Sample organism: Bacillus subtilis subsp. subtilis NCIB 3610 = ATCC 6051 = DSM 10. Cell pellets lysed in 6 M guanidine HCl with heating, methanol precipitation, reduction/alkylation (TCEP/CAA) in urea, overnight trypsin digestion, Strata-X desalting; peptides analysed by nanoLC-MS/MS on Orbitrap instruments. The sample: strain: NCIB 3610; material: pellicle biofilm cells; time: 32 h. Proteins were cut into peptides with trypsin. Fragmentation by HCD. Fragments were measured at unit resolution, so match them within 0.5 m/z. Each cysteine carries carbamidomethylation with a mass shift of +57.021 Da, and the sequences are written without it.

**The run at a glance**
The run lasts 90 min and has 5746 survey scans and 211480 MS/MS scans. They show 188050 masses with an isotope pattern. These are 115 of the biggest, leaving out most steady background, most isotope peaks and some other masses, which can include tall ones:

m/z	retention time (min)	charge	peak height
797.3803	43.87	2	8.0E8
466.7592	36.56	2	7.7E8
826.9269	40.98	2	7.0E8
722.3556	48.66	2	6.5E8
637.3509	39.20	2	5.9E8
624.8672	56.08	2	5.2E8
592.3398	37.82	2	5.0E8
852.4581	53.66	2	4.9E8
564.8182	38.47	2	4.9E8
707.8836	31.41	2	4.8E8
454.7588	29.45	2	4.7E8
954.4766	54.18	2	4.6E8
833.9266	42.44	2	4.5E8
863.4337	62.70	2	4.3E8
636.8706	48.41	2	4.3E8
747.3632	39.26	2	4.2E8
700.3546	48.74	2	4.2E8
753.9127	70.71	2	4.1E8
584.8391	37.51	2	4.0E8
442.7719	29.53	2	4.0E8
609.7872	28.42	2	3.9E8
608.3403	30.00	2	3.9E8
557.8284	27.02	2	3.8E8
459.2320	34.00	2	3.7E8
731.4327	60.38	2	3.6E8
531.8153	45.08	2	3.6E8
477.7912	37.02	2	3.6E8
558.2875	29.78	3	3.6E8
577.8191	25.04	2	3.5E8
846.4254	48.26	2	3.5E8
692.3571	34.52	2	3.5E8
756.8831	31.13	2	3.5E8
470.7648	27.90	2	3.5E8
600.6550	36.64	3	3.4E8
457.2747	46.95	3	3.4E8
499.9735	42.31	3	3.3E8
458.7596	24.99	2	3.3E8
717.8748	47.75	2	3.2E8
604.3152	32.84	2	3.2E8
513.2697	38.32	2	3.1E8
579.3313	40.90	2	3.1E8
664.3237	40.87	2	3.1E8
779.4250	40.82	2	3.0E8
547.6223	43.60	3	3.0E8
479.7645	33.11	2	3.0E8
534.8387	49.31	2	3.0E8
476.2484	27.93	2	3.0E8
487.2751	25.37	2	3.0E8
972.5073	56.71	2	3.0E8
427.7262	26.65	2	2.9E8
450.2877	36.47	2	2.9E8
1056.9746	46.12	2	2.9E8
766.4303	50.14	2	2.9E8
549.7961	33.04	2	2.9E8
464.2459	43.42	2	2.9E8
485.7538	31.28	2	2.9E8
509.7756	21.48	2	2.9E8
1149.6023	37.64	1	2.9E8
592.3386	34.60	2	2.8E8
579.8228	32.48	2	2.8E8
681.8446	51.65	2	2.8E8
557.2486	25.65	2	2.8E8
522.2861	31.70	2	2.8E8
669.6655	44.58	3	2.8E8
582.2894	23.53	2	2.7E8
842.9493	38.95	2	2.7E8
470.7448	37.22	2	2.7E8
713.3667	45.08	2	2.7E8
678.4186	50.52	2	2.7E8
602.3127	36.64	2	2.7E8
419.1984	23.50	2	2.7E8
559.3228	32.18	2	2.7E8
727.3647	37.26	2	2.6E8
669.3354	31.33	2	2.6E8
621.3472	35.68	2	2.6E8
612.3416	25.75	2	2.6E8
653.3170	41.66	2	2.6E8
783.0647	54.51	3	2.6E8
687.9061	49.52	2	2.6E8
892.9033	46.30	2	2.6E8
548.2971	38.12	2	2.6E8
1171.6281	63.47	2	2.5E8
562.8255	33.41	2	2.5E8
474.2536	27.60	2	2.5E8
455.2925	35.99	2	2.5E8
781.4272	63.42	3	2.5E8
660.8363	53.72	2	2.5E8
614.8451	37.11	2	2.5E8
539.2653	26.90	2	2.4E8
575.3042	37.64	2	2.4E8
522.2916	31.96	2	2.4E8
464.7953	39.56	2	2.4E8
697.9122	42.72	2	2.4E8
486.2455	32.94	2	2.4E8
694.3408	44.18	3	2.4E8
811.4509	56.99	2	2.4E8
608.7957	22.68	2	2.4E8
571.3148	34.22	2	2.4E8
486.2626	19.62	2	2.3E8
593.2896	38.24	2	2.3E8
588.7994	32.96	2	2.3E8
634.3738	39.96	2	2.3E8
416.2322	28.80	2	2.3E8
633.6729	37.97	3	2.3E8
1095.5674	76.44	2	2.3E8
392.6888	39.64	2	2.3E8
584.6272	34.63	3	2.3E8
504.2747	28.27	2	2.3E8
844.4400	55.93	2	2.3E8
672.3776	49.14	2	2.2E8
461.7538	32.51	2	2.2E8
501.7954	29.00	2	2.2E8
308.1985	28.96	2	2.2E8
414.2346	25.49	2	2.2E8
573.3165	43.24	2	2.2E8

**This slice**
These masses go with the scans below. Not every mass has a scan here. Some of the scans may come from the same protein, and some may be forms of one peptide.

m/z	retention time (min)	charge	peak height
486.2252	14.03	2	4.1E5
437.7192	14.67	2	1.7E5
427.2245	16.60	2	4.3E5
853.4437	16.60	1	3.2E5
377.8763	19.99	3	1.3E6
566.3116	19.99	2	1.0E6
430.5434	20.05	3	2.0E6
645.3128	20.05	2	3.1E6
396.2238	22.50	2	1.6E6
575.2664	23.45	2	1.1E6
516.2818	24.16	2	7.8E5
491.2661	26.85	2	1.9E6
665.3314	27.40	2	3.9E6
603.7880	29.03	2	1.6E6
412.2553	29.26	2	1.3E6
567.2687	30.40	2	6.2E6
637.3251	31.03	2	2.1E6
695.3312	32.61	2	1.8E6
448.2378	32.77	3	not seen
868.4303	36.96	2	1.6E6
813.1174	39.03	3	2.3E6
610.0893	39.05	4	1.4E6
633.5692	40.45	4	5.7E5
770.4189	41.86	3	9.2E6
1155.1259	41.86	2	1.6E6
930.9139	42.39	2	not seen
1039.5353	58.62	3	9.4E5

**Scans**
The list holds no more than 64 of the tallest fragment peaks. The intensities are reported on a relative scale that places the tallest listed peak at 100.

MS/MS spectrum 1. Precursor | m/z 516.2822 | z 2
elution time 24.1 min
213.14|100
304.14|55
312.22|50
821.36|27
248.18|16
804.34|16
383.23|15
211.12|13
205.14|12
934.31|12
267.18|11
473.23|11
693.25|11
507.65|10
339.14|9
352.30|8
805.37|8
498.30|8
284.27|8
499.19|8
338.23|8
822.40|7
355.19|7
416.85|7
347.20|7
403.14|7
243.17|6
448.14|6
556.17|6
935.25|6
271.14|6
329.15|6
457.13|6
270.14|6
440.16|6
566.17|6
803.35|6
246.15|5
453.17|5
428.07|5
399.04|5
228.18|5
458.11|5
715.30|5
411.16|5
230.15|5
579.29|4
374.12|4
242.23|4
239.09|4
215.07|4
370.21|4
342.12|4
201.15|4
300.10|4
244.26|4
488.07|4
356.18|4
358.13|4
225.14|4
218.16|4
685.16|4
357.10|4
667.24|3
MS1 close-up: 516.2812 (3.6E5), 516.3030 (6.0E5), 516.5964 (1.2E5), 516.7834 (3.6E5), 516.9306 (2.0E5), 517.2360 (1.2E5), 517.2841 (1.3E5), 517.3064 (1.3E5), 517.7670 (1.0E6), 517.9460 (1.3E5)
Interpreted peaks:
b2	211.12
y2-H2O	230.15
y2	248.18
y3-H2O	329.15
b3	339.14
y3	347.20
y4	448.14
b4	453.17
b5-H2O	566.17
y5	579.29
b6-H2O	667.24
y6	693.25
y7-H2O	803.35
y7-NH3	804.34
y7-NH3 13C	805.37
y7	821.36
y7 13C	822.40
y8	934.31
y8 13C	935.25
First choice: PIQNMTVTK (prob. 99%)

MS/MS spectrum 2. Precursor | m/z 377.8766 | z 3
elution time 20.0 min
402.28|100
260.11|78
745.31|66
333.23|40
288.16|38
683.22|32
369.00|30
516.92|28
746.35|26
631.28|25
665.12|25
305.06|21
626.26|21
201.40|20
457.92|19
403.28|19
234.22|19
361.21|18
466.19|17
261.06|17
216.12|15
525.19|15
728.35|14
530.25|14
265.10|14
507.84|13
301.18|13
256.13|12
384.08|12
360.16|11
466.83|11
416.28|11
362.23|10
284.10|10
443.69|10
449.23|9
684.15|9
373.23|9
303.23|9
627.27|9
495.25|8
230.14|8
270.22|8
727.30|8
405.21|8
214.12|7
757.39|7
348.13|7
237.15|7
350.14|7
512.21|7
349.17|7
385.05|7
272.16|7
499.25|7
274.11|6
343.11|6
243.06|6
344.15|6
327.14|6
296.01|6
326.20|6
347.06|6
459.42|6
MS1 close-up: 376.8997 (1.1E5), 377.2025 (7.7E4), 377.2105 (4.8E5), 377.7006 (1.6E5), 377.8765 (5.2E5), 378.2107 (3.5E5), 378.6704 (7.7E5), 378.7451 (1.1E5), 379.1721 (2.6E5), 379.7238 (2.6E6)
Interpreted peaks:
y2	234.22
y3	305.06
y7²⁺	373.23
y4	402.28
y4 13C	403.28
y8²⁺	466.19
y9²⁺	516.92
y5	530.25
y6	631.28
y7	745.31
y7 13C	746.35
First choice: VTWNTKPASK (prob. 99%)

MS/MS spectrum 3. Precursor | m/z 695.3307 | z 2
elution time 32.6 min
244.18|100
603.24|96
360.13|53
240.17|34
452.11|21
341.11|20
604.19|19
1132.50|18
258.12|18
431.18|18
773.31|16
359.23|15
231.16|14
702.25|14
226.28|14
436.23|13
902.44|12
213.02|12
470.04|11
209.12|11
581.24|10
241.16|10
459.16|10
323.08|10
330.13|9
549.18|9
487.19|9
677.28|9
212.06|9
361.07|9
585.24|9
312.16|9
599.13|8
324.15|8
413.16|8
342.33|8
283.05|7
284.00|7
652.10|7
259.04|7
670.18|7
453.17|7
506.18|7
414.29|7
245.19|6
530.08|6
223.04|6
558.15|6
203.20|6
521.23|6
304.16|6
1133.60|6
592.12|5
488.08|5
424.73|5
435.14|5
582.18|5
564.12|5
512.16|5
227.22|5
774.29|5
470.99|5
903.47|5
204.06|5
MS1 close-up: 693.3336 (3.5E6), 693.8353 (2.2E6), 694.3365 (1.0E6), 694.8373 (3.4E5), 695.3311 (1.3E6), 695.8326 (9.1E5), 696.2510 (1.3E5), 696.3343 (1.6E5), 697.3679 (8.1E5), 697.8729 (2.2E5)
Interpreted peaks:
y2-H2O	226.28
b2-H2O	240.17
y2	244.18
b2	258.12
b3-H2O or y3-H2O	341.11
y3 or b3	359.23
y8²⁺	452.11
b4-H2O	470.04
b4-H2O 13C	470.99
y4	506.18
y5-H2O	585.24
b5-H2O	599.13
y5	603.24
y5 13C	604.19
b6-H2O	670.18
y6	702.25
y7	773.31
y7 13C	774.29
y8	902.44
y8 13C	903.47
y10	1132.50
y10 13C	1133.60
First choice: EQTEEAVPFDPK (prob. 99%)

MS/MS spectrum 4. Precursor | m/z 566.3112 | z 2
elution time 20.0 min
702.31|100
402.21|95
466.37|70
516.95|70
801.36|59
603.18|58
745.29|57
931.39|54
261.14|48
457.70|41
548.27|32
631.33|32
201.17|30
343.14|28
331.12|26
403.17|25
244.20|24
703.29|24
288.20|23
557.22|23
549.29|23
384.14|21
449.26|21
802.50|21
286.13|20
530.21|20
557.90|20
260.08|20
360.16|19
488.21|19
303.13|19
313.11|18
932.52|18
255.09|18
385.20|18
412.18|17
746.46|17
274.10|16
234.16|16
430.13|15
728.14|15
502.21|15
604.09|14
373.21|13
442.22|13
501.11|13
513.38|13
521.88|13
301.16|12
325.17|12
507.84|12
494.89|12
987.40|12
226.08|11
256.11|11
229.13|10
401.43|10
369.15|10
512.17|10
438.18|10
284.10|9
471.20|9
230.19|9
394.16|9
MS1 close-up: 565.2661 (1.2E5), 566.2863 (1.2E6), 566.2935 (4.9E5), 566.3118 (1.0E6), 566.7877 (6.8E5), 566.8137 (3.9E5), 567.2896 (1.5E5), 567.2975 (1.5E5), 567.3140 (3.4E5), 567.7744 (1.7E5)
Same neutral mass as scan 2, in a different charge state and at about the same time. Shared peaks include that scan's y2, y4, y5, y6, y7, y7²⁺, y8²⁺ and y9²⁺.
Interpreted peaks:
b2	201.17
y2	234.16
b3-H2O	369.15
y7²⁺	373.21
y4	402.21
y4 13C	403.17
y8²⁺	466.37
b4	501.11
y9²⁺	516.95
y5	530.21
precursor-H2O²⁺	557.22
y6	631.33
y7	745.29
y7 13C	746.46
y8	931.39
y8 13C	932.52
First choice: VTWNTKPASK (prob. 98%)

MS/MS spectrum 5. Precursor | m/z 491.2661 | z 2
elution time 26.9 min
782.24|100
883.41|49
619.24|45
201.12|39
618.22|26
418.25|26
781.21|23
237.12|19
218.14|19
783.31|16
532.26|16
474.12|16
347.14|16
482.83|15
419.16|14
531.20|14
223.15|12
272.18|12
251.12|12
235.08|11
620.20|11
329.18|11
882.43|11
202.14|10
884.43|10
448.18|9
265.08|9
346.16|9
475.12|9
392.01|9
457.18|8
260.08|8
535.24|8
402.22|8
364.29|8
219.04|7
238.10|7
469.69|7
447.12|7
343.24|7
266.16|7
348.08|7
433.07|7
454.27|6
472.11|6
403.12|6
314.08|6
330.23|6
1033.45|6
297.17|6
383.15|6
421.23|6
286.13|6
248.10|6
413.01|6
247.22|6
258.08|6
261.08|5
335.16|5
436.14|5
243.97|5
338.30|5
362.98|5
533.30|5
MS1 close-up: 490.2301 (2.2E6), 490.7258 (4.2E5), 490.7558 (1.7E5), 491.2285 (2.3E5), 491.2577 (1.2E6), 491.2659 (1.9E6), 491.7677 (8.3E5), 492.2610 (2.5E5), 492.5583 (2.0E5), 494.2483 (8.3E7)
Interpreted peaks:
b2	201.12
y2	218.14
y3-H2O	329.18
b3-H2O	346.16
y3	347.14
b3	364.29
y4	418.25
b4-H2O	433.07
y5	531.20
y6	618.22
y8	882.43
First choice: VTYSLAEAK (prob. 99%)

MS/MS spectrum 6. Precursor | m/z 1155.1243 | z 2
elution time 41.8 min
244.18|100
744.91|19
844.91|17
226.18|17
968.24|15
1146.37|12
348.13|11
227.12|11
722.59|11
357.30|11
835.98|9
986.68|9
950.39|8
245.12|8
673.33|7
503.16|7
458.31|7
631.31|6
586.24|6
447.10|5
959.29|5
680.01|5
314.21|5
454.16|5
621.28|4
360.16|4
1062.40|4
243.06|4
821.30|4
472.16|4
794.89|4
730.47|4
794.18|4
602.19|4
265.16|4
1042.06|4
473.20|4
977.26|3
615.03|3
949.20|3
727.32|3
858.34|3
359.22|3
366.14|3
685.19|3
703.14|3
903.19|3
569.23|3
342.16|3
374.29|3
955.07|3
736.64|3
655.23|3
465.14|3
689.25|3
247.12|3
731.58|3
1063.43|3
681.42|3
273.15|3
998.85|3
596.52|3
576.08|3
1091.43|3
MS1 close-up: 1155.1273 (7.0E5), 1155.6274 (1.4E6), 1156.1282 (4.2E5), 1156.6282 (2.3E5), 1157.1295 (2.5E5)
Interpreted peaks:
y2-H2O	226.18
y2	244.18
b3	314.21
y3	357.30
b5-H2O	454.16
y4	458.31
b5	472.16
b6-NH3	569.23
b6	586.24
y5	621.28
b7-H2O	655.23
b7	673.33
y6	722.59
b8-NH3	727.32
b14²⁺	744.91
b16-H2O²⁺	835.98
b16²⁺	844.91
b9	858.34
y8	950.39
b10	986.68
precursor-H2O²⁺	1146.37
First choice: LISSANSANKPYIEVTYTIPK (prob. 99%)

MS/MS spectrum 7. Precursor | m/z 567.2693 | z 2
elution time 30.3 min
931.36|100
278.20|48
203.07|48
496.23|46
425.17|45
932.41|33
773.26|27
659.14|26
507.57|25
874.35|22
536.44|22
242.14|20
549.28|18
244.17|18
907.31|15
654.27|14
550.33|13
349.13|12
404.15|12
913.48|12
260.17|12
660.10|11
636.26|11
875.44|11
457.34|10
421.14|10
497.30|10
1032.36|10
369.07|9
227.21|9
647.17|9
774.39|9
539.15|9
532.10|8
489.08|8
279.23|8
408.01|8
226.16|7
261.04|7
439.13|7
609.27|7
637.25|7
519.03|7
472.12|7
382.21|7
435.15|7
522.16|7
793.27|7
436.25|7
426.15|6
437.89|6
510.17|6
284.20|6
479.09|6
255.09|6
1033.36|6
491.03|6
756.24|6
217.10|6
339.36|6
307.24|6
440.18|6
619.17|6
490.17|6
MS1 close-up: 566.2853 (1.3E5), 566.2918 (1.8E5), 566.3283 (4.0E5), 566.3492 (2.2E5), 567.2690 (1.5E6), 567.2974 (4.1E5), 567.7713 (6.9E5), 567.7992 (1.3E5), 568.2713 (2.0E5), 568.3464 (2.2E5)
Interpreted peaks:
b2	203.07
b3-H2O	242.14
b3	260.17
y2	278.20
y3	425.17
y3 13C	426.15
y7²⁺	437.89
y4-NH3	479.09
y4	496.23
y4 13C	497.30
y5	659.14
y5 13C	660.10
y6-NH3	756.24
y6	773.26
y6 13C	774.39
y7	874.35
y7 13C	875.44
y8	931.36
y8 13C	932.41
y9	1032.36
y9 13C	1033.36
First choice: TTGTNYAFMK (prob. 99%)

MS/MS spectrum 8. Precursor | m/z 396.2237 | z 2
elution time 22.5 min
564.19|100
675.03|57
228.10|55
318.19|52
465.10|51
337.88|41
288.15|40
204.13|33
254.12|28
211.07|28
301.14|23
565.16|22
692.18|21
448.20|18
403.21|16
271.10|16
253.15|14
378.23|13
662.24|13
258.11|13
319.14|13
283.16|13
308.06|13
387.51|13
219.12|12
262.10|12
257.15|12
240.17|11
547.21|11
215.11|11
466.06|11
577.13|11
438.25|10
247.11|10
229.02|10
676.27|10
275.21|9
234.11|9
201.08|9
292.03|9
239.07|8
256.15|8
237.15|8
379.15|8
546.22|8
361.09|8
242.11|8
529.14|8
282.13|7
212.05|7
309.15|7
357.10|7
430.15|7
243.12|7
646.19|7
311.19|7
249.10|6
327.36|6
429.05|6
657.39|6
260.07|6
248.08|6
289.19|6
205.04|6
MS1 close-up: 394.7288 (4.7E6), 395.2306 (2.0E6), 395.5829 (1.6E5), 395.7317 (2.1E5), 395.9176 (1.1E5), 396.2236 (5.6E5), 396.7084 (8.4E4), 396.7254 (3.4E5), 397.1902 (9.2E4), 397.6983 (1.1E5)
Interpreted peaks:
y2	204.13
b2-NH3	211.07
b2	228.10
y3	318.19
y4-NH3	448.20
y4	465.10
y4 13C	466.06
y5-H2O	546.22
y5	564.19
y5 13C	565.16
y6	692.18
First choice: VQVFNGK (prob. 85%); else another sequence or form (prob. 15%)

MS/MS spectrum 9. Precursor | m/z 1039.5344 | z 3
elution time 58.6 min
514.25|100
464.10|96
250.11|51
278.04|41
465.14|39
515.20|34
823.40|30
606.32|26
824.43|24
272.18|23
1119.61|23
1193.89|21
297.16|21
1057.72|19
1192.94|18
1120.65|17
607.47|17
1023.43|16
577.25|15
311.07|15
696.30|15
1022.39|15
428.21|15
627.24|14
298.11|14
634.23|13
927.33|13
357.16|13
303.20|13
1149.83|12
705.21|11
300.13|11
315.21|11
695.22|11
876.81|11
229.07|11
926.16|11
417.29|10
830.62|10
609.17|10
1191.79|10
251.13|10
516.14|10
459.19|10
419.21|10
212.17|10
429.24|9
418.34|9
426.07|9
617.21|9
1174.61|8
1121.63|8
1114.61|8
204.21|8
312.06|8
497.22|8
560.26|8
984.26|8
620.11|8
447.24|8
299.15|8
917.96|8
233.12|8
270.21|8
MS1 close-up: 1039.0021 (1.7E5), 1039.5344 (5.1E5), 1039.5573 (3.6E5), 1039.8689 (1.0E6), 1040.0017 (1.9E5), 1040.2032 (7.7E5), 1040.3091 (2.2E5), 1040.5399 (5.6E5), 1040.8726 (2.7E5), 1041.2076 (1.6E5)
Interpreted peaks:
y2	204.21
a2	250.11
b2	278.04
y3	303.20
y4	417.29
b3-NH3	447.24
b3	464.10
b3 13C	465.14
y5-NH3	497.22
y5	514.25
y5 13C	515.20
b4	577.25
b5-NH3	617.21
y6	627.24
b5	634.23
y8	823.40
y19²⁺	926.16
y11	1119.61
y11 13C	1120.65
First choice: NYWIGVSAIFDQGEGAMSAPAKPVIPNVGK (prob. 99%)

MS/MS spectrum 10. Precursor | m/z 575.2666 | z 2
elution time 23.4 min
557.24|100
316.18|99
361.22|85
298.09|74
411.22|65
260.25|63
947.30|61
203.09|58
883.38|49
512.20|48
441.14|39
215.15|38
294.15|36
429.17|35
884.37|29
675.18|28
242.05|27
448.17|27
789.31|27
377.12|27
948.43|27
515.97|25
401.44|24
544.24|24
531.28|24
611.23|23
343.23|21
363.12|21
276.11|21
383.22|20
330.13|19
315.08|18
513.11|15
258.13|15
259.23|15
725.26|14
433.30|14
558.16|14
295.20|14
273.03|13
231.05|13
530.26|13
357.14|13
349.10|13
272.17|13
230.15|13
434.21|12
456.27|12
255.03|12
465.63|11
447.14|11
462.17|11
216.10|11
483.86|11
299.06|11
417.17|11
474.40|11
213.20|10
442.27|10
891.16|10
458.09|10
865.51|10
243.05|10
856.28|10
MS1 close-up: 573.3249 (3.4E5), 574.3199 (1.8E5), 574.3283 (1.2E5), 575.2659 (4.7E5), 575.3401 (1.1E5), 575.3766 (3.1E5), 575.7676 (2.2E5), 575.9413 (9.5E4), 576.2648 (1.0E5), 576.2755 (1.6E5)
Against scan 7, this peptide measures about 15.99 Da heavier. Recurring here: that scan's b2 and b3. Moved by the same mass: scan 7's y2 to 294.15, y3 to 441.14, y4 to 512.20, y5 to 675.18, y6 to 789.31.
Interpreted peaks:
b2	203.09
b3-H2O	242.05
b3	260.25
y2-H2O	276.11
y2	294.15
b4-H2O	343.23
b4	361.22
y3	441.14
y3 13C	442.27
b5-NH3	458.09
y8²⁺	474.40
y4	512.20
y4 13C	513.11
y5	675.18
y6	789.31
b8	856.28
y8	947.30
y8 13C	948.43
First choice: TTGTNYAFM(ox)K (prob. 99%)

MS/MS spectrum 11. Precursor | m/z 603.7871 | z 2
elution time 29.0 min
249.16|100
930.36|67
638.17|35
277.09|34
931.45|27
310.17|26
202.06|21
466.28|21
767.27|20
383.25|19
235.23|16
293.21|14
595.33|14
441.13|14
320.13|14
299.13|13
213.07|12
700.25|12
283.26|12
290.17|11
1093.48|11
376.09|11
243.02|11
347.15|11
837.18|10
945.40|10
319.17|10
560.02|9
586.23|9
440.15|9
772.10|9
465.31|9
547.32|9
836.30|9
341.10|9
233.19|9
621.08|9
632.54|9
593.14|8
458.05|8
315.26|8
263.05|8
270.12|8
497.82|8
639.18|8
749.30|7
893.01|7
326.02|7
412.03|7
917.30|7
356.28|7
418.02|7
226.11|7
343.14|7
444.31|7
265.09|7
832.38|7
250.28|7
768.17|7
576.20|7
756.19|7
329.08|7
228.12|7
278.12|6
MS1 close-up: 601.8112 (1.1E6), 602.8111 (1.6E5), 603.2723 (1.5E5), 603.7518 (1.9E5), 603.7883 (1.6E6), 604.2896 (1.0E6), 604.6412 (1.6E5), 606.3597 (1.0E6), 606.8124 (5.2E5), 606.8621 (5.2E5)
Interpreted peaks:
a2	249.16
b2	277.09
y2	310.17
a3	412.03
b3	440.15
y4	466.28
y9²⁺	547.32
y6	638.17
y6 13C	639.18
y7-H2O	749.30
y7	767.27
y7 13C	768.17
y8	930.36
y8 13C	931.45
y9	1093.48
First choice: LYYEGDGVYK (prob. 99%)

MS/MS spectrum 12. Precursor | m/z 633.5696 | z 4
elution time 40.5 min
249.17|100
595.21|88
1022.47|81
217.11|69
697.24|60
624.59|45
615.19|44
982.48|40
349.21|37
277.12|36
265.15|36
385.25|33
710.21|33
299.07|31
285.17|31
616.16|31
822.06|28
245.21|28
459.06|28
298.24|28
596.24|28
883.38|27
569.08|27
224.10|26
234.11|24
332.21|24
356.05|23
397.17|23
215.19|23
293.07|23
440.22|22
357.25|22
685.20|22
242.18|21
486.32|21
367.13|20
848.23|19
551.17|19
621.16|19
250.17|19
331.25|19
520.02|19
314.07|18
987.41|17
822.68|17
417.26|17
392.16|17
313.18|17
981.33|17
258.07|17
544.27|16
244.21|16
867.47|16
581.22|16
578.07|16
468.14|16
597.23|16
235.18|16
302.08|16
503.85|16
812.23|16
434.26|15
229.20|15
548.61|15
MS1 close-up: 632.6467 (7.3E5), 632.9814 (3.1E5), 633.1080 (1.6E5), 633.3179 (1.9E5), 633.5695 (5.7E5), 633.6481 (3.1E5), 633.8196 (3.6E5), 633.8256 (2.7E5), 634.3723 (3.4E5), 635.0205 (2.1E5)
Interpreted peaks:
a2	249.17
b2	277.12
y5²⁺	298.24
y3-H2O	367.13
y3	385.25
b3	440.22
b4-H2O	551.17
b4	569.08
y5	595.21
y5 13C	596.24
y6	710.21
y17²⁺	981.33
First choice: LYYEGDGVYKQEVYLDPIHTK as its M+1 isotope (prob. 75%); else another sequence or form (prob. 25%)

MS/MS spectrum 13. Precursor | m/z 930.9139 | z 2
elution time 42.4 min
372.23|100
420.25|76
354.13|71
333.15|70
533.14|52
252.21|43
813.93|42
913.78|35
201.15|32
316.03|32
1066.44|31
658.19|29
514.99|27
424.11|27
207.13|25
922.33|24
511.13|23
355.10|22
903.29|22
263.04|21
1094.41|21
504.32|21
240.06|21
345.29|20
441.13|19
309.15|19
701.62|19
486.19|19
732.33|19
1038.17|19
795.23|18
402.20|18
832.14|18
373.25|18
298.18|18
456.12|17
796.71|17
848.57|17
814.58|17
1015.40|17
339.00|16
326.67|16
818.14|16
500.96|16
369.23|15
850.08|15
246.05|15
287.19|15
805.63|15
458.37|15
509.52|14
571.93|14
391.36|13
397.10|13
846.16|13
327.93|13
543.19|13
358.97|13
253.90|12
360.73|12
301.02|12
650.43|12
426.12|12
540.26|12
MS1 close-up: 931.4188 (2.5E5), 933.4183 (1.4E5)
Interpreted peaks:
a2	207.13
y2	333.15
b3-H2O	354.13
b3-H2O 13C	355.10
b3	372.23
b3 13C	373.25
y3-H2O	402.20
y3	420.25
b4	486.19
y4	533.14
b5	543.19
b6	658.19
y6	795.23
y14²⁺	813.93
b9	903.29
y8	1015.40
b10	1066.44
First choice: AYHNGDSTGYFDISWK (prob. 99%)

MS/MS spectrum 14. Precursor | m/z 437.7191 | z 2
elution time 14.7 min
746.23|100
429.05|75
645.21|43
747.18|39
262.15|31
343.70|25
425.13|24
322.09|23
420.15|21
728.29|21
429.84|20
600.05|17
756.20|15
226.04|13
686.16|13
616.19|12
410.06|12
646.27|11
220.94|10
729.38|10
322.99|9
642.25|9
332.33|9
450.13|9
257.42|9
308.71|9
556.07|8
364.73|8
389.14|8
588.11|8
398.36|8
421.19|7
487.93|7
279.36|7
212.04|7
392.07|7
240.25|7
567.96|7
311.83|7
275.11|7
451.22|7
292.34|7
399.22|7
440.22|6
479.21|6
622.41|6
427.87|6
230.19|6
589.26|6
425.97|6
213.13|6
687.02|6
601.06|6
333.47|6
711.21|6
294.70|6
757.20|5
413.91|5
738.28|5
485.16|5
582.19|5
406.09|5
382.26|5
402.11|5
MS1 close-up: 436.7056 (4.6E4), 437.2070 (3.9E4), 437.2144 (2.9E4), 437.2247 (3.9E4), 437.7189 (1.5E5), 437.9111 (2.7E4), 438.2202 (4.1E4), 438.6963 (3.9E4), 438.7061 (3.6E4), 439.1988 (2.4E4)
Interpreted peaks:
b2-H2O	212.04
b2	230.19
y2	262.15
b6²⁺ or y6-H2O²⁺	364.73
y3	425.13
y3 13C	425.97
precursor-H2O²⁺	429.05
b4	450.13
y4	588.11
y5	645.21
y5 13C	646.27
b6-NH3	711.21
b6	728.29
b6 13C	729.38
y6	746.23
y6 13C	747.18
First choice: KTGYYDK (prob. 99%)

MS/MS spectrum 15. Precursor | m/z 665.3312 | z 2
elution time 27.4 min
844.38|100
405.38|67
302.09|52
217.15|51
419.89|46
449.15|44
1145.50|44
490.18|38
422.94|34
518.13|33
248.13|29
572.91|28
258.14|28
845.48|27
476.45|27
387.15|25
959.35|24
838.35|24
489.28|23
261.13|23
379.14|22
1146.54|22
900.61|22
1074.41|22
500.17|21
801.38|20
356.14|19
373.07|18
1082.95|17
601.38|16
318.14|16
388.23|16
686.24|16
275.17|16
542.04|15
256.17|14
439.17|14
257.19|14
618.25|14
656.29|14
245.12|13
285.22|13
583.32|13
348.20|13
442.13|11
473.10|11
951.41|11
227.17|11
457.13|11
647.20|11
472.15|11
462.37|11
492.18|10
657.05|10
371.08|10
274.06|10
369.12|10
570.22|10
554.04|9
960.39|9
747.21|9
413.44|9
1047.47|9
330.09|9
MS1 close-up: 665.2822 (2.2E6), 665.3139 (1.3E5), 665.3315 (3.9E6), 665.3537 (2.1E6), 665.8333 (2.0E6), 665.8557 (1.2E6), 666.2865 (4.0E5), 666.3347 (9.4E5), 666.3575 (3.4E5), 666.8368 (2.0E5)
Interpreted peaks:
b3	256.17
y2-NH3	258.14
y2	275.17
b4	371.08
y3	388.23
y7²⁺	422.94
y4	489.28
b6	583.32
y5	618.25
precursor-H2O²⁺	656.29
y6	747.21
y7	844.38
y7 13C	845.48
y8	959.35
y8 13C	960.39
y9	1074.41
y10	1145.50
y10 13C	1146.54
First choice: IAADDPEETLQK (prob. 99%)

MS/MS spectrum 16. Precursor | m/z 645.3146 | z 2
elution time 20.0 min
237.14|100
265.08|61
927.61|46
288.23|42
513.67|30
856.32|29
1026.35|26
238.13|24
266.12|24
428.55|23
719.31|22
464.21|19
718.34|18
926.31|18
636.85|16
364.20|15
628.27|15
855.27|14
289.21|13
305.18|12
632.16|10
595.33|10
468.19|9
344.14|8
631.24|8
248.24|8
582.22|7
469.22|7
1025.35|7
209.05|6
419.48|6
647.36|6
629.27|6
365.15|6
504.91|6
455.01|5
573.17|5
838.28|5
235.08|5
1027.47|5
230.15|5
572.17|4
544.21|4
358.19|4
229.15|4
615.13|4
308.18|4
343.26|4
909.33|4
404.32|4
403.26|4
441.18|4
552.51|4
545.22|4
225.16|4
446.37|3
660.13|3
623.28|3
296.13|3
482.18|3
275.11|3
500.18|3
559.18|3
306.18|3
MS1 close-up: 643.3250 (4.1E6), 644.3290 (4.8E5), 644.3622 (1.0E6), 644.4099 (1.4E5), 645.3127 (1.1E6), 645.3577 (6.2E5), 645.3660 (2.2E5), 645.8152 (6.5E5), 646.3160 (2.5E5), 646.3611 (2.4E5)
Interpreted peaks:
y2-H2O	230.15
a2	237.14
y2	248.24
b2	265.08
y3	305.18
b3	364.20
y8²⁺	464.21
y4	468.19
y9²⁺	513.67
a5	544.21
y6	718.34
y7-NH3	838.28
y7	855.27
y8-NH3	909.33
y8	926.31
First choice: TYVAHSYYGTK (prob. 99%)

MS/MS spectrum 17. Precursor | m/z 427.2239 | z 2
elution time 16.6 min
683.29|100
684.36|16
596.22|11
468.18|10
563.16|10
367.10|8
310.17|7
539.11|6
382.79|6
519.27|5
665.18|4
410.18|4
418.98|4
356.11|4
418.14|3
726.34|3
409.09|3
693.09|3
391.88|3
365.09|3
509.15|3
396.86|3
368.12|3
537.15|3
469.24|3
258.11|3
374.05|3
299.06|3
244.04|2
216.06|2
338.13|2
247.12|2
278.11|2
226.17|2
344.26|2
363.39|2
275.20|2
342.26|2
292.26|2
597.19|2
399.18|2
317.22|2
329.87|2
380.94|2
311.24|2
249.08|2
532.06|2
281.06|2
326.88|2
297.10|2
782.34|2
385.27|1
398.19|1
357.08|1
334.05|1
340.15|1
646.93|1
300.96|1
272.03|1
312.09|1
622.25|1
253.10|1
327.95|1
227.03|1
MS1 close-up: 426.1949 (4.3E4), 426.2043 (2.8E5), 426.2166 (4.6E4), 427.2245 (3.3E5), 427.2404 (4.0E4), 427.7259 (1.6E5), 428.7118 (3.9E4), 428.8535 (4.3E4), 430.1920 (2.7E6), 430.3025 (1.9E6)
Interpreted peaks:
b3	258.11
y2	310.17
y3	367.10
precursor-H2O²⁺	418.14
y4	468.18
y6	596.22
y6 13C	597.19
y7-H2O	665.18
y7	683.29
y7 13C	684.36
First choice: AVSGATGYK (prob. 99%)

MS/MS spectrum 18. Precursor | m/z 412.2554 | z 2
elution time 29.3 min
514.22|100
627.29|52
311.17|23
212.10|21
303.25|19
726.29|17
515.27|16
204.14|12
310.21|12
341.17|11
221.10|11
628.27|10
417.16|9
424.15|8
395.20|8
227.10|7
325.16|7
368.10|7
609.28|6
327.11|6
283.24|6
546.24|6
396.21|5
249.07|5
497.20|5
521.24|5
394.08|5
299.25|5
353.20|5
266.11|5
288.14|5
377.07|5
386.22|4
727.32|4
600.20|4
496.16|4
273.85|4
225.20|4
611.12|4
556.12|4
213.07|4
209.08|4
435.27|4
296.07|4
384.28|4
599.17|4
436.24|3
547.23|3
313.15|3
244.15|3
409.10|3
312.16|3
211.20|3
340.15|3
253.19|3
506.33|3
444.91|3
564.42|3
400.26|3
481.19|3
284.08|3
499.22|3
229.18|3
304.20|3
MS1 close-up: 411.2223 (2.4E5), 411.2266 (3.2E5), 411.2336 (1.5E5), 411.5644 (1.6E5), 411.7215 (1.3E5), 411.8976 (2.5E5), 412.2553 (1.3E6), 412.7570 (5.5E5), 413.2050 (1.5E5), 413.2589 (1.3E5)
Relative to scan 9, this peptide measures about 2293.09 Da lighter. The peaks in common include scan 9's y2, y3, y4, y5 and y6.
Interpreted peaks:
y2	204.14
y3	303.25
b3	310.21
y4	417.16
y5	514.22
y5 13C	515.27
b5	521.24
y6	627.29
y6 13C	628.27
y7	726.29
y7 13C	727.32
First choice: PVIPNVGK (prob. 99%)

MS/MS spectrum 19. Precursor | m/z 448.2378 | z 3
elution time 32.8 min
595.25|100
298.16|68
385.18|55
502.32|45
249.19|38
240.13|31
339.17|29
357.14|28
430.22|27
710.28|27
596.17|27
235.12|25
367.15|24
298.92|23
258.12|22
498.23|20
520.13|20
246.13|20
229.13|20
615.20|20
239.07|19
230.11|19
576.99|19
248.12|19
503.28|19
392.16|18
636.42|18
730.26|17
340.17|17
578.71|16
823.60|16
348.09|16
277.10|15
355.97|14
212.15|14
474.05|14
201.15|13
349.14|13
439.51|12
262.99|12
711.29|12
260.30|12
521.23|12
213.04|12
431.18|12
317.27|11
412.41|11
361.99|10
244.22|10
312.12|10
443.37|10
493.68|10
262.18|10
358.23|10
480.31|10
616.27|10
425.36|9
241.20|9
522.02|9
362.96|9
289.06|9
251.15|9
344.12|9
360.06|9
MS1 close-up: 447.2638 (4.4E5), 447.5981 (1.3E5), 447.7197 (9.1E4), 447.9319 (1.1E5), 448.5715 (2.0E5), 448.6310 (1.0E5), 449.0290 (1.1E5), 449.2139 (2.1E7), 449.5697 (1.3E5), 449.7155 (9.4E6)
Interpreted peaks:
b2-H2O	240.13
y2	248.12
b2	258.12
y5²⁺	298.16
b5²⁺	317.27
b3	357.14
b3 13C	358.23
y3-H2O	367.15
y3	385.18
y7²⁺	412.41
y8²⁺	493.68
y4	498.23
b4	520.13
y5	595.25
y5 13C	596.17
y6	710.28
y6 13C	711.29
First choice: QEVYLDPIHTK (prob. 99%)

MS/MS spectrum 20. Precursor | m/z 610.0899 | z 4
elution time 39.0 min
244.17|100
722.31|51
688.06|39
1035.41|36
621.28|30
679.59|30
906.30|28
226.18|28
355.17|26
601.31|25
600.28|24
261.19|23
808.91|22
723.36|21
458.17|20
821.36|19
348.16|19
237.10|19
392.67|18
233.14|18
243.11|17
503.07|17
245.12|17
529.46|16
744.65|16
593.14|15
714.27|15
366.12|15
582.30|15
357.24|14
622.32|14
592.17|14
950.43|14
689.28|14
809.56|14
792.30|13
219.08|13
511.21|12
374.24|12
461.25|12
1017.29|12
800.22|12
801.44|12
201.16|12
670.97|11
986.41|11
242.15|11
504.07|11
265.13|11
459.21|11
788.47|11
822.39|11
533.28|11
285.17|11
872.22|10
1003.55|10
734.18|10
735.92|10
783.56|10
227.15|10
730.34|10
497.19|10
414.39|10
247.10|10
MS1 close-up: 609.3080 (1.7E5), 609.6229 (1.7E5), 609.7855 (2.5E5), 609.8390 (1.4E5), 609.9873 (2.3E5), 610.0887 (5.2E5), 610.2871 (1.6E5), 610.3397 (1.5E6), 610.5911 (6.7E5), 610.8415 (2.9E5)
Against scan 6, the neutral mass is about 128.10 Da heavier. Recurring here: scan 6's y2, y3, y4, y5, y6 and y8. Shifted by that mass, divided by the ion's charge: scan 6's b5 to 600.28 (b6 here), b6 to 714.27 (b7 here), b9 to 986.41 (b10 here), b14²⁺ to 808.91 (b15²⁺ here).
Interpreted peaks:
b2	242.15
y2	244.17
b5²⁺	265.13
b3	355.17
y3	357.24
y4	458.17
b5-H2O	511.21
b6-H2O	582.30
b6	600.28
y5	621.28
y5 13C	622.32
b13²⁺	688.06
b7	714.27
y6	722.31
y6 13C	723.36
y13²⁺	783.56
b15²⁺	808.91
y7	821.36
y7 13C	822.39
y8	950.43
b10	986.41
First choice: KLISSANSANKPYIEVTYTIPK (prob. 99%)

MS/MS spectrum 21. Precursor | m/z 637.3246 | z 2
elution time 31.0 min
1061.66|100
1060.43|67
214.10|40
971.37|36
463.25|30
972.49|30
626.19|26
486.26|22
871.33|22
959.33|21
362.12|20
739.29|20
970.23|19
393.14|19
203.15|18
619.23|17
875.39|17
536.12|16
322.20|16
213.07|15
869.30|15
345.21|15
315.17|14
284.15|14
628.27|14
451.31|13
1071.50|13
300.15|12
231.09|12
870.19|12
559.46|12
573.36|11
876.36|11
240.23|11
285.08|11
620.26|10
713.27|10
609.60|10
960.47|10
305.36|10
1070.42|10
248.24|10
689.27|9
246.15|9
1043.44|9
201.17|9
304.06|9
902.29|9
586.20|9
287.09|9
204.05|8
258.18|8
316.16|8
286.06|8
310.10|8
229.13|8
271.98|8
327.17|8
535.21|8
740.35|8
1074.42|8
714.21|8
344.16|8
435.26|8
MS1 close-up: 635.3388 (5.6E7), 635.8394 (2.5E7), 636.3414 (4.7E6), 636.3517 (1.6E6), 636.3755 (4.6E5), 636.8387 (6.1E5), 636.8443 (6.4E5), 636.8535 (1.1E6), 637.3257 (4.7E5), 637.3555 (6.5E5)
Interpreted peaks:
b2	214.10
y2-NH3	231.09
y2	248.24
a3	287.09
b3	315.17
y3	362.12
y4	463.25
b5	535.21
y5	626.19
precursor-H2O²⁺	628.27
y6	739.29
y6 13C	740.35
y7	902.29
y8	959.33
y8 13C	960.47
y9-NH3	1043.44
y9	1060.43
First choice: NVTGYLYTNTK (prob. 99%)

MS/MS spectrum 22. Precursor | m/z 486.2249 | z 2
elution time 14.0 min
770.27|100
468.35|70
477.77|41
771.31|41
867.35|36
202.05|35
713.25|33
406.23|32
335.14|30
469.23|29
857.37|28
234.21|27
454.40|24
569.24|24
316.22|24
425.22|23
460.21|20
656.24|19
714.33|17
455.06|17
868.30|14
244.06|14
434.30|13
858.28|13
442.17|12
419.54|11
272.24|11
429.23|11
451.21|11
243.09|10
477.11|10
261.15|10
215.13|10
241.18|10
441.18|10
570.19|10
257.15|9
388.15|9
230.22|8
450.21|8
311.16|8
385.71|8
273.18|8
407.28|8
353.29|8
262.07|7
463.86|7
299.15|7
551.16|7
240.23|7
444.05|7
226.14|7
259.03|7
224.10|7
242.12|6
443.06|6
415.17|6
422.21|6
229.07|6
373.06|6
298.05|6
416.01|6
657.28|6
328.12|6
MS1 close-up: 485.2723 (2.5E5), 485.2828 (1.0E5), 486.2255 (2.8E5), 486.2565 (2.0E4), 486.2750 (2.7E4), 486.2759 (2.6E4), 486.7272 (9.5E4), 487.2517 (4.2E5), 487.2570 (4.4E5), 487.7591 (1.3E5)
Interpreted peaks:
b2	202.05
y2	234.21
b3	259.03
b4-H2O	298.05
b4-NH3	299.15
b4	316.22
y3	335.14
y8²⁺	385.71
y4-H2O	388.15
y4	406.23
y4 13C	407.28
y9²⁺	429.23
precursor-H2O²⁺	477.11
y5-H2O	551.16
y5	569.24
y5 13C	570.19
y6	656.24
y6 13C	657.28
y7	713.25
y7 13C	714.33
y8	770.27
y8 13C	771.31
y9	857.37
y9 13C	858.28
First choice: NSGGSYATSK (prob. 99%)

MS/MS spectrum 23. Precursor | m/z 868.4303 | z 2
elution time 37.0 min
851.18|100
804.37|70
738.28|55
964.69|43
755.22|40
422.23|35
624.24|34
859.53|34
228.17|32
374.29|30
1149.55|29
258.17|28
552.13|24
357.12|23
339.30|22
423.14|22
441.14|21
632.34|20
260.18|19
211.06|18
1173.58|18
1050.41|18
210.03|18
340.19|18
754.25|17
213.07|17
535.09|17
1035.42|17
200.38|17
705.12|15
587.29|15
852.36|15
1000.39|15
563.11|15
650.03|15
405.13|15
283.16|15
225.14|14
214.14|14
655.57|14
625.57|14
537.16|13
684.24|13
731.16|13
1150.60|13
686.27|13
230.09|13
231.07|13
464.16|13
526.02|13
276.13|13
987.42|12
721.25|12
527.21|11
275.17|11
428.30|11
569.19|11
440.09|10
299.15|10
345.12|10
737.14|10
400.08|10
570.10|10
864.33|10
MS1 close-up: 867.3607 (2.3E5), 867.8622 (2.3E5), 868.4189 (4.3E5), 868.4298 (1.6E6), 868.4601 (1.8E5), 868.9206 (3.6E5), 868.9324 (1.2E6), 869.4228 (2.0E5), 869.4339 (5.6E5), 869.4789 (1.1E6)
Interpreted peaks:
b2-H2O	210.03
b2-NH3	211.06
b2	228.17
y2	275.17
b3	357.12
y3-NH3	405.13
y3	422.23
b4-H2O	440.09
b4-NH3	441.14
y4	537.16
b5-H2O	569.19
b5	587.29
y5	624.24
b6-NH3	684.24
y6-NH3	721.25
y6	738.28
b7-H2O	754.25
y13²⁺ or b7-NH3	755.22
y14²⁺	804.37
precursor-H2O²⁺	859.53
y8	964.69
y9	1035.42
y10	1149.55
y10 13C	1150.60
First choice: QVETENAILNSDFQK (prob. 99%)

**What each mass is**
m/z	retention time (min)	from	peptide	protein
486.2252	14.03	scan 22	NSGGSYATSK	wapA
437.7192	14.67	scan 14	KTGYYDK	wapA
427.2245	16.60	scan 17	AVSGATGYK	wapA
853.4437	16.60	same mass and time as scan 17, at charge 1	AVSGATGYK	wapA
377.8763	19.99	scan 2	VTWNTKPASK	wapA
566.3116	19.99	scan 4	VTWNTKPASK	wapA
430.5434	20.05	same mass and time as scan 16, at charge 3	TYVAHSYYGTK	wapA
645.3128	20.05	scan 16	TYVAHSYYGTK	wapA
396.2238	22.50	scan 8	VQVFNGK	wapA
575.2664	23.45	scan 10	TTGTNYAFM(ox)K	wapA
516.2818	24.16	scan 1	PIQNMTVTK	wapA
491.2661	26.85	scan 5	VTYSLAEAK	wapA
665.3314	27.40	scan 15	IAADDPEETLQK	wapA
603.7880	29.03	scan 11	LYYEGDGVYK	wapA
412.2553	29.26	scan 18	PVIPNVGK	wapA
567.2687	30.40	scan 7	TTGTNYAFMK	wapA
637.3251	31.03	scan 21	NVTGYLYTNTK	wapA
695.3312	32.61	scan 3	EQTEEAVPFDPK	wapA
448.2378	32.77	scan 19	QEVYLDPIHTK	wapA
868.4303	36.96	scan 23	QVETENAILNSDFQK	wapA
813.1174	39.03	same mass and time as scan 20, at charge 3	KLISSANSANKPYIEVTYTIPK	wapA
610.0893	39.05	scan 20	KLISSANSANKPYIEVTYTIPK	wapA
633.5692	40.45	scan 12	LYYEGDGVYKQEVYLDPIHTK as its M+1 isotope (uncertain)	wapA, if the peptide is right
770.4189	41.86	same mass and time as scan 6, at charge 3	LISSANSANKPYIEVTYTIPK	wapA
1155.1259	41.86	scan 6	LISSANSANKPYIEVTYTIPK	wapA
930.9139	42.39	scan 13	AYHNGDSTGYFDISWK	wapA
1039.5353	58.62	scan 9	NYWIGVSAIFDQGEGAMSAPAKPVIPNVGK	wapA

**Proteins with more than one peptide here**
- Scans 1, 2, 3, 4, 5, 6, 7, 8, 9, 10, 11, 13, 14, 15, 16, 17, 18, 19, 20, 21, 22 and 23: 20 peptides of tRNA nuclease WapA (wapA, Q07833). These scans cover residues 43-66, 84-104, 125-139, 156-164, 349-365, 371-379, 384-394, 412-421, 468-489, 497-512, 582-621, 645-660 and 755-765 of its 2334 residues. Scan 12 may belong here too.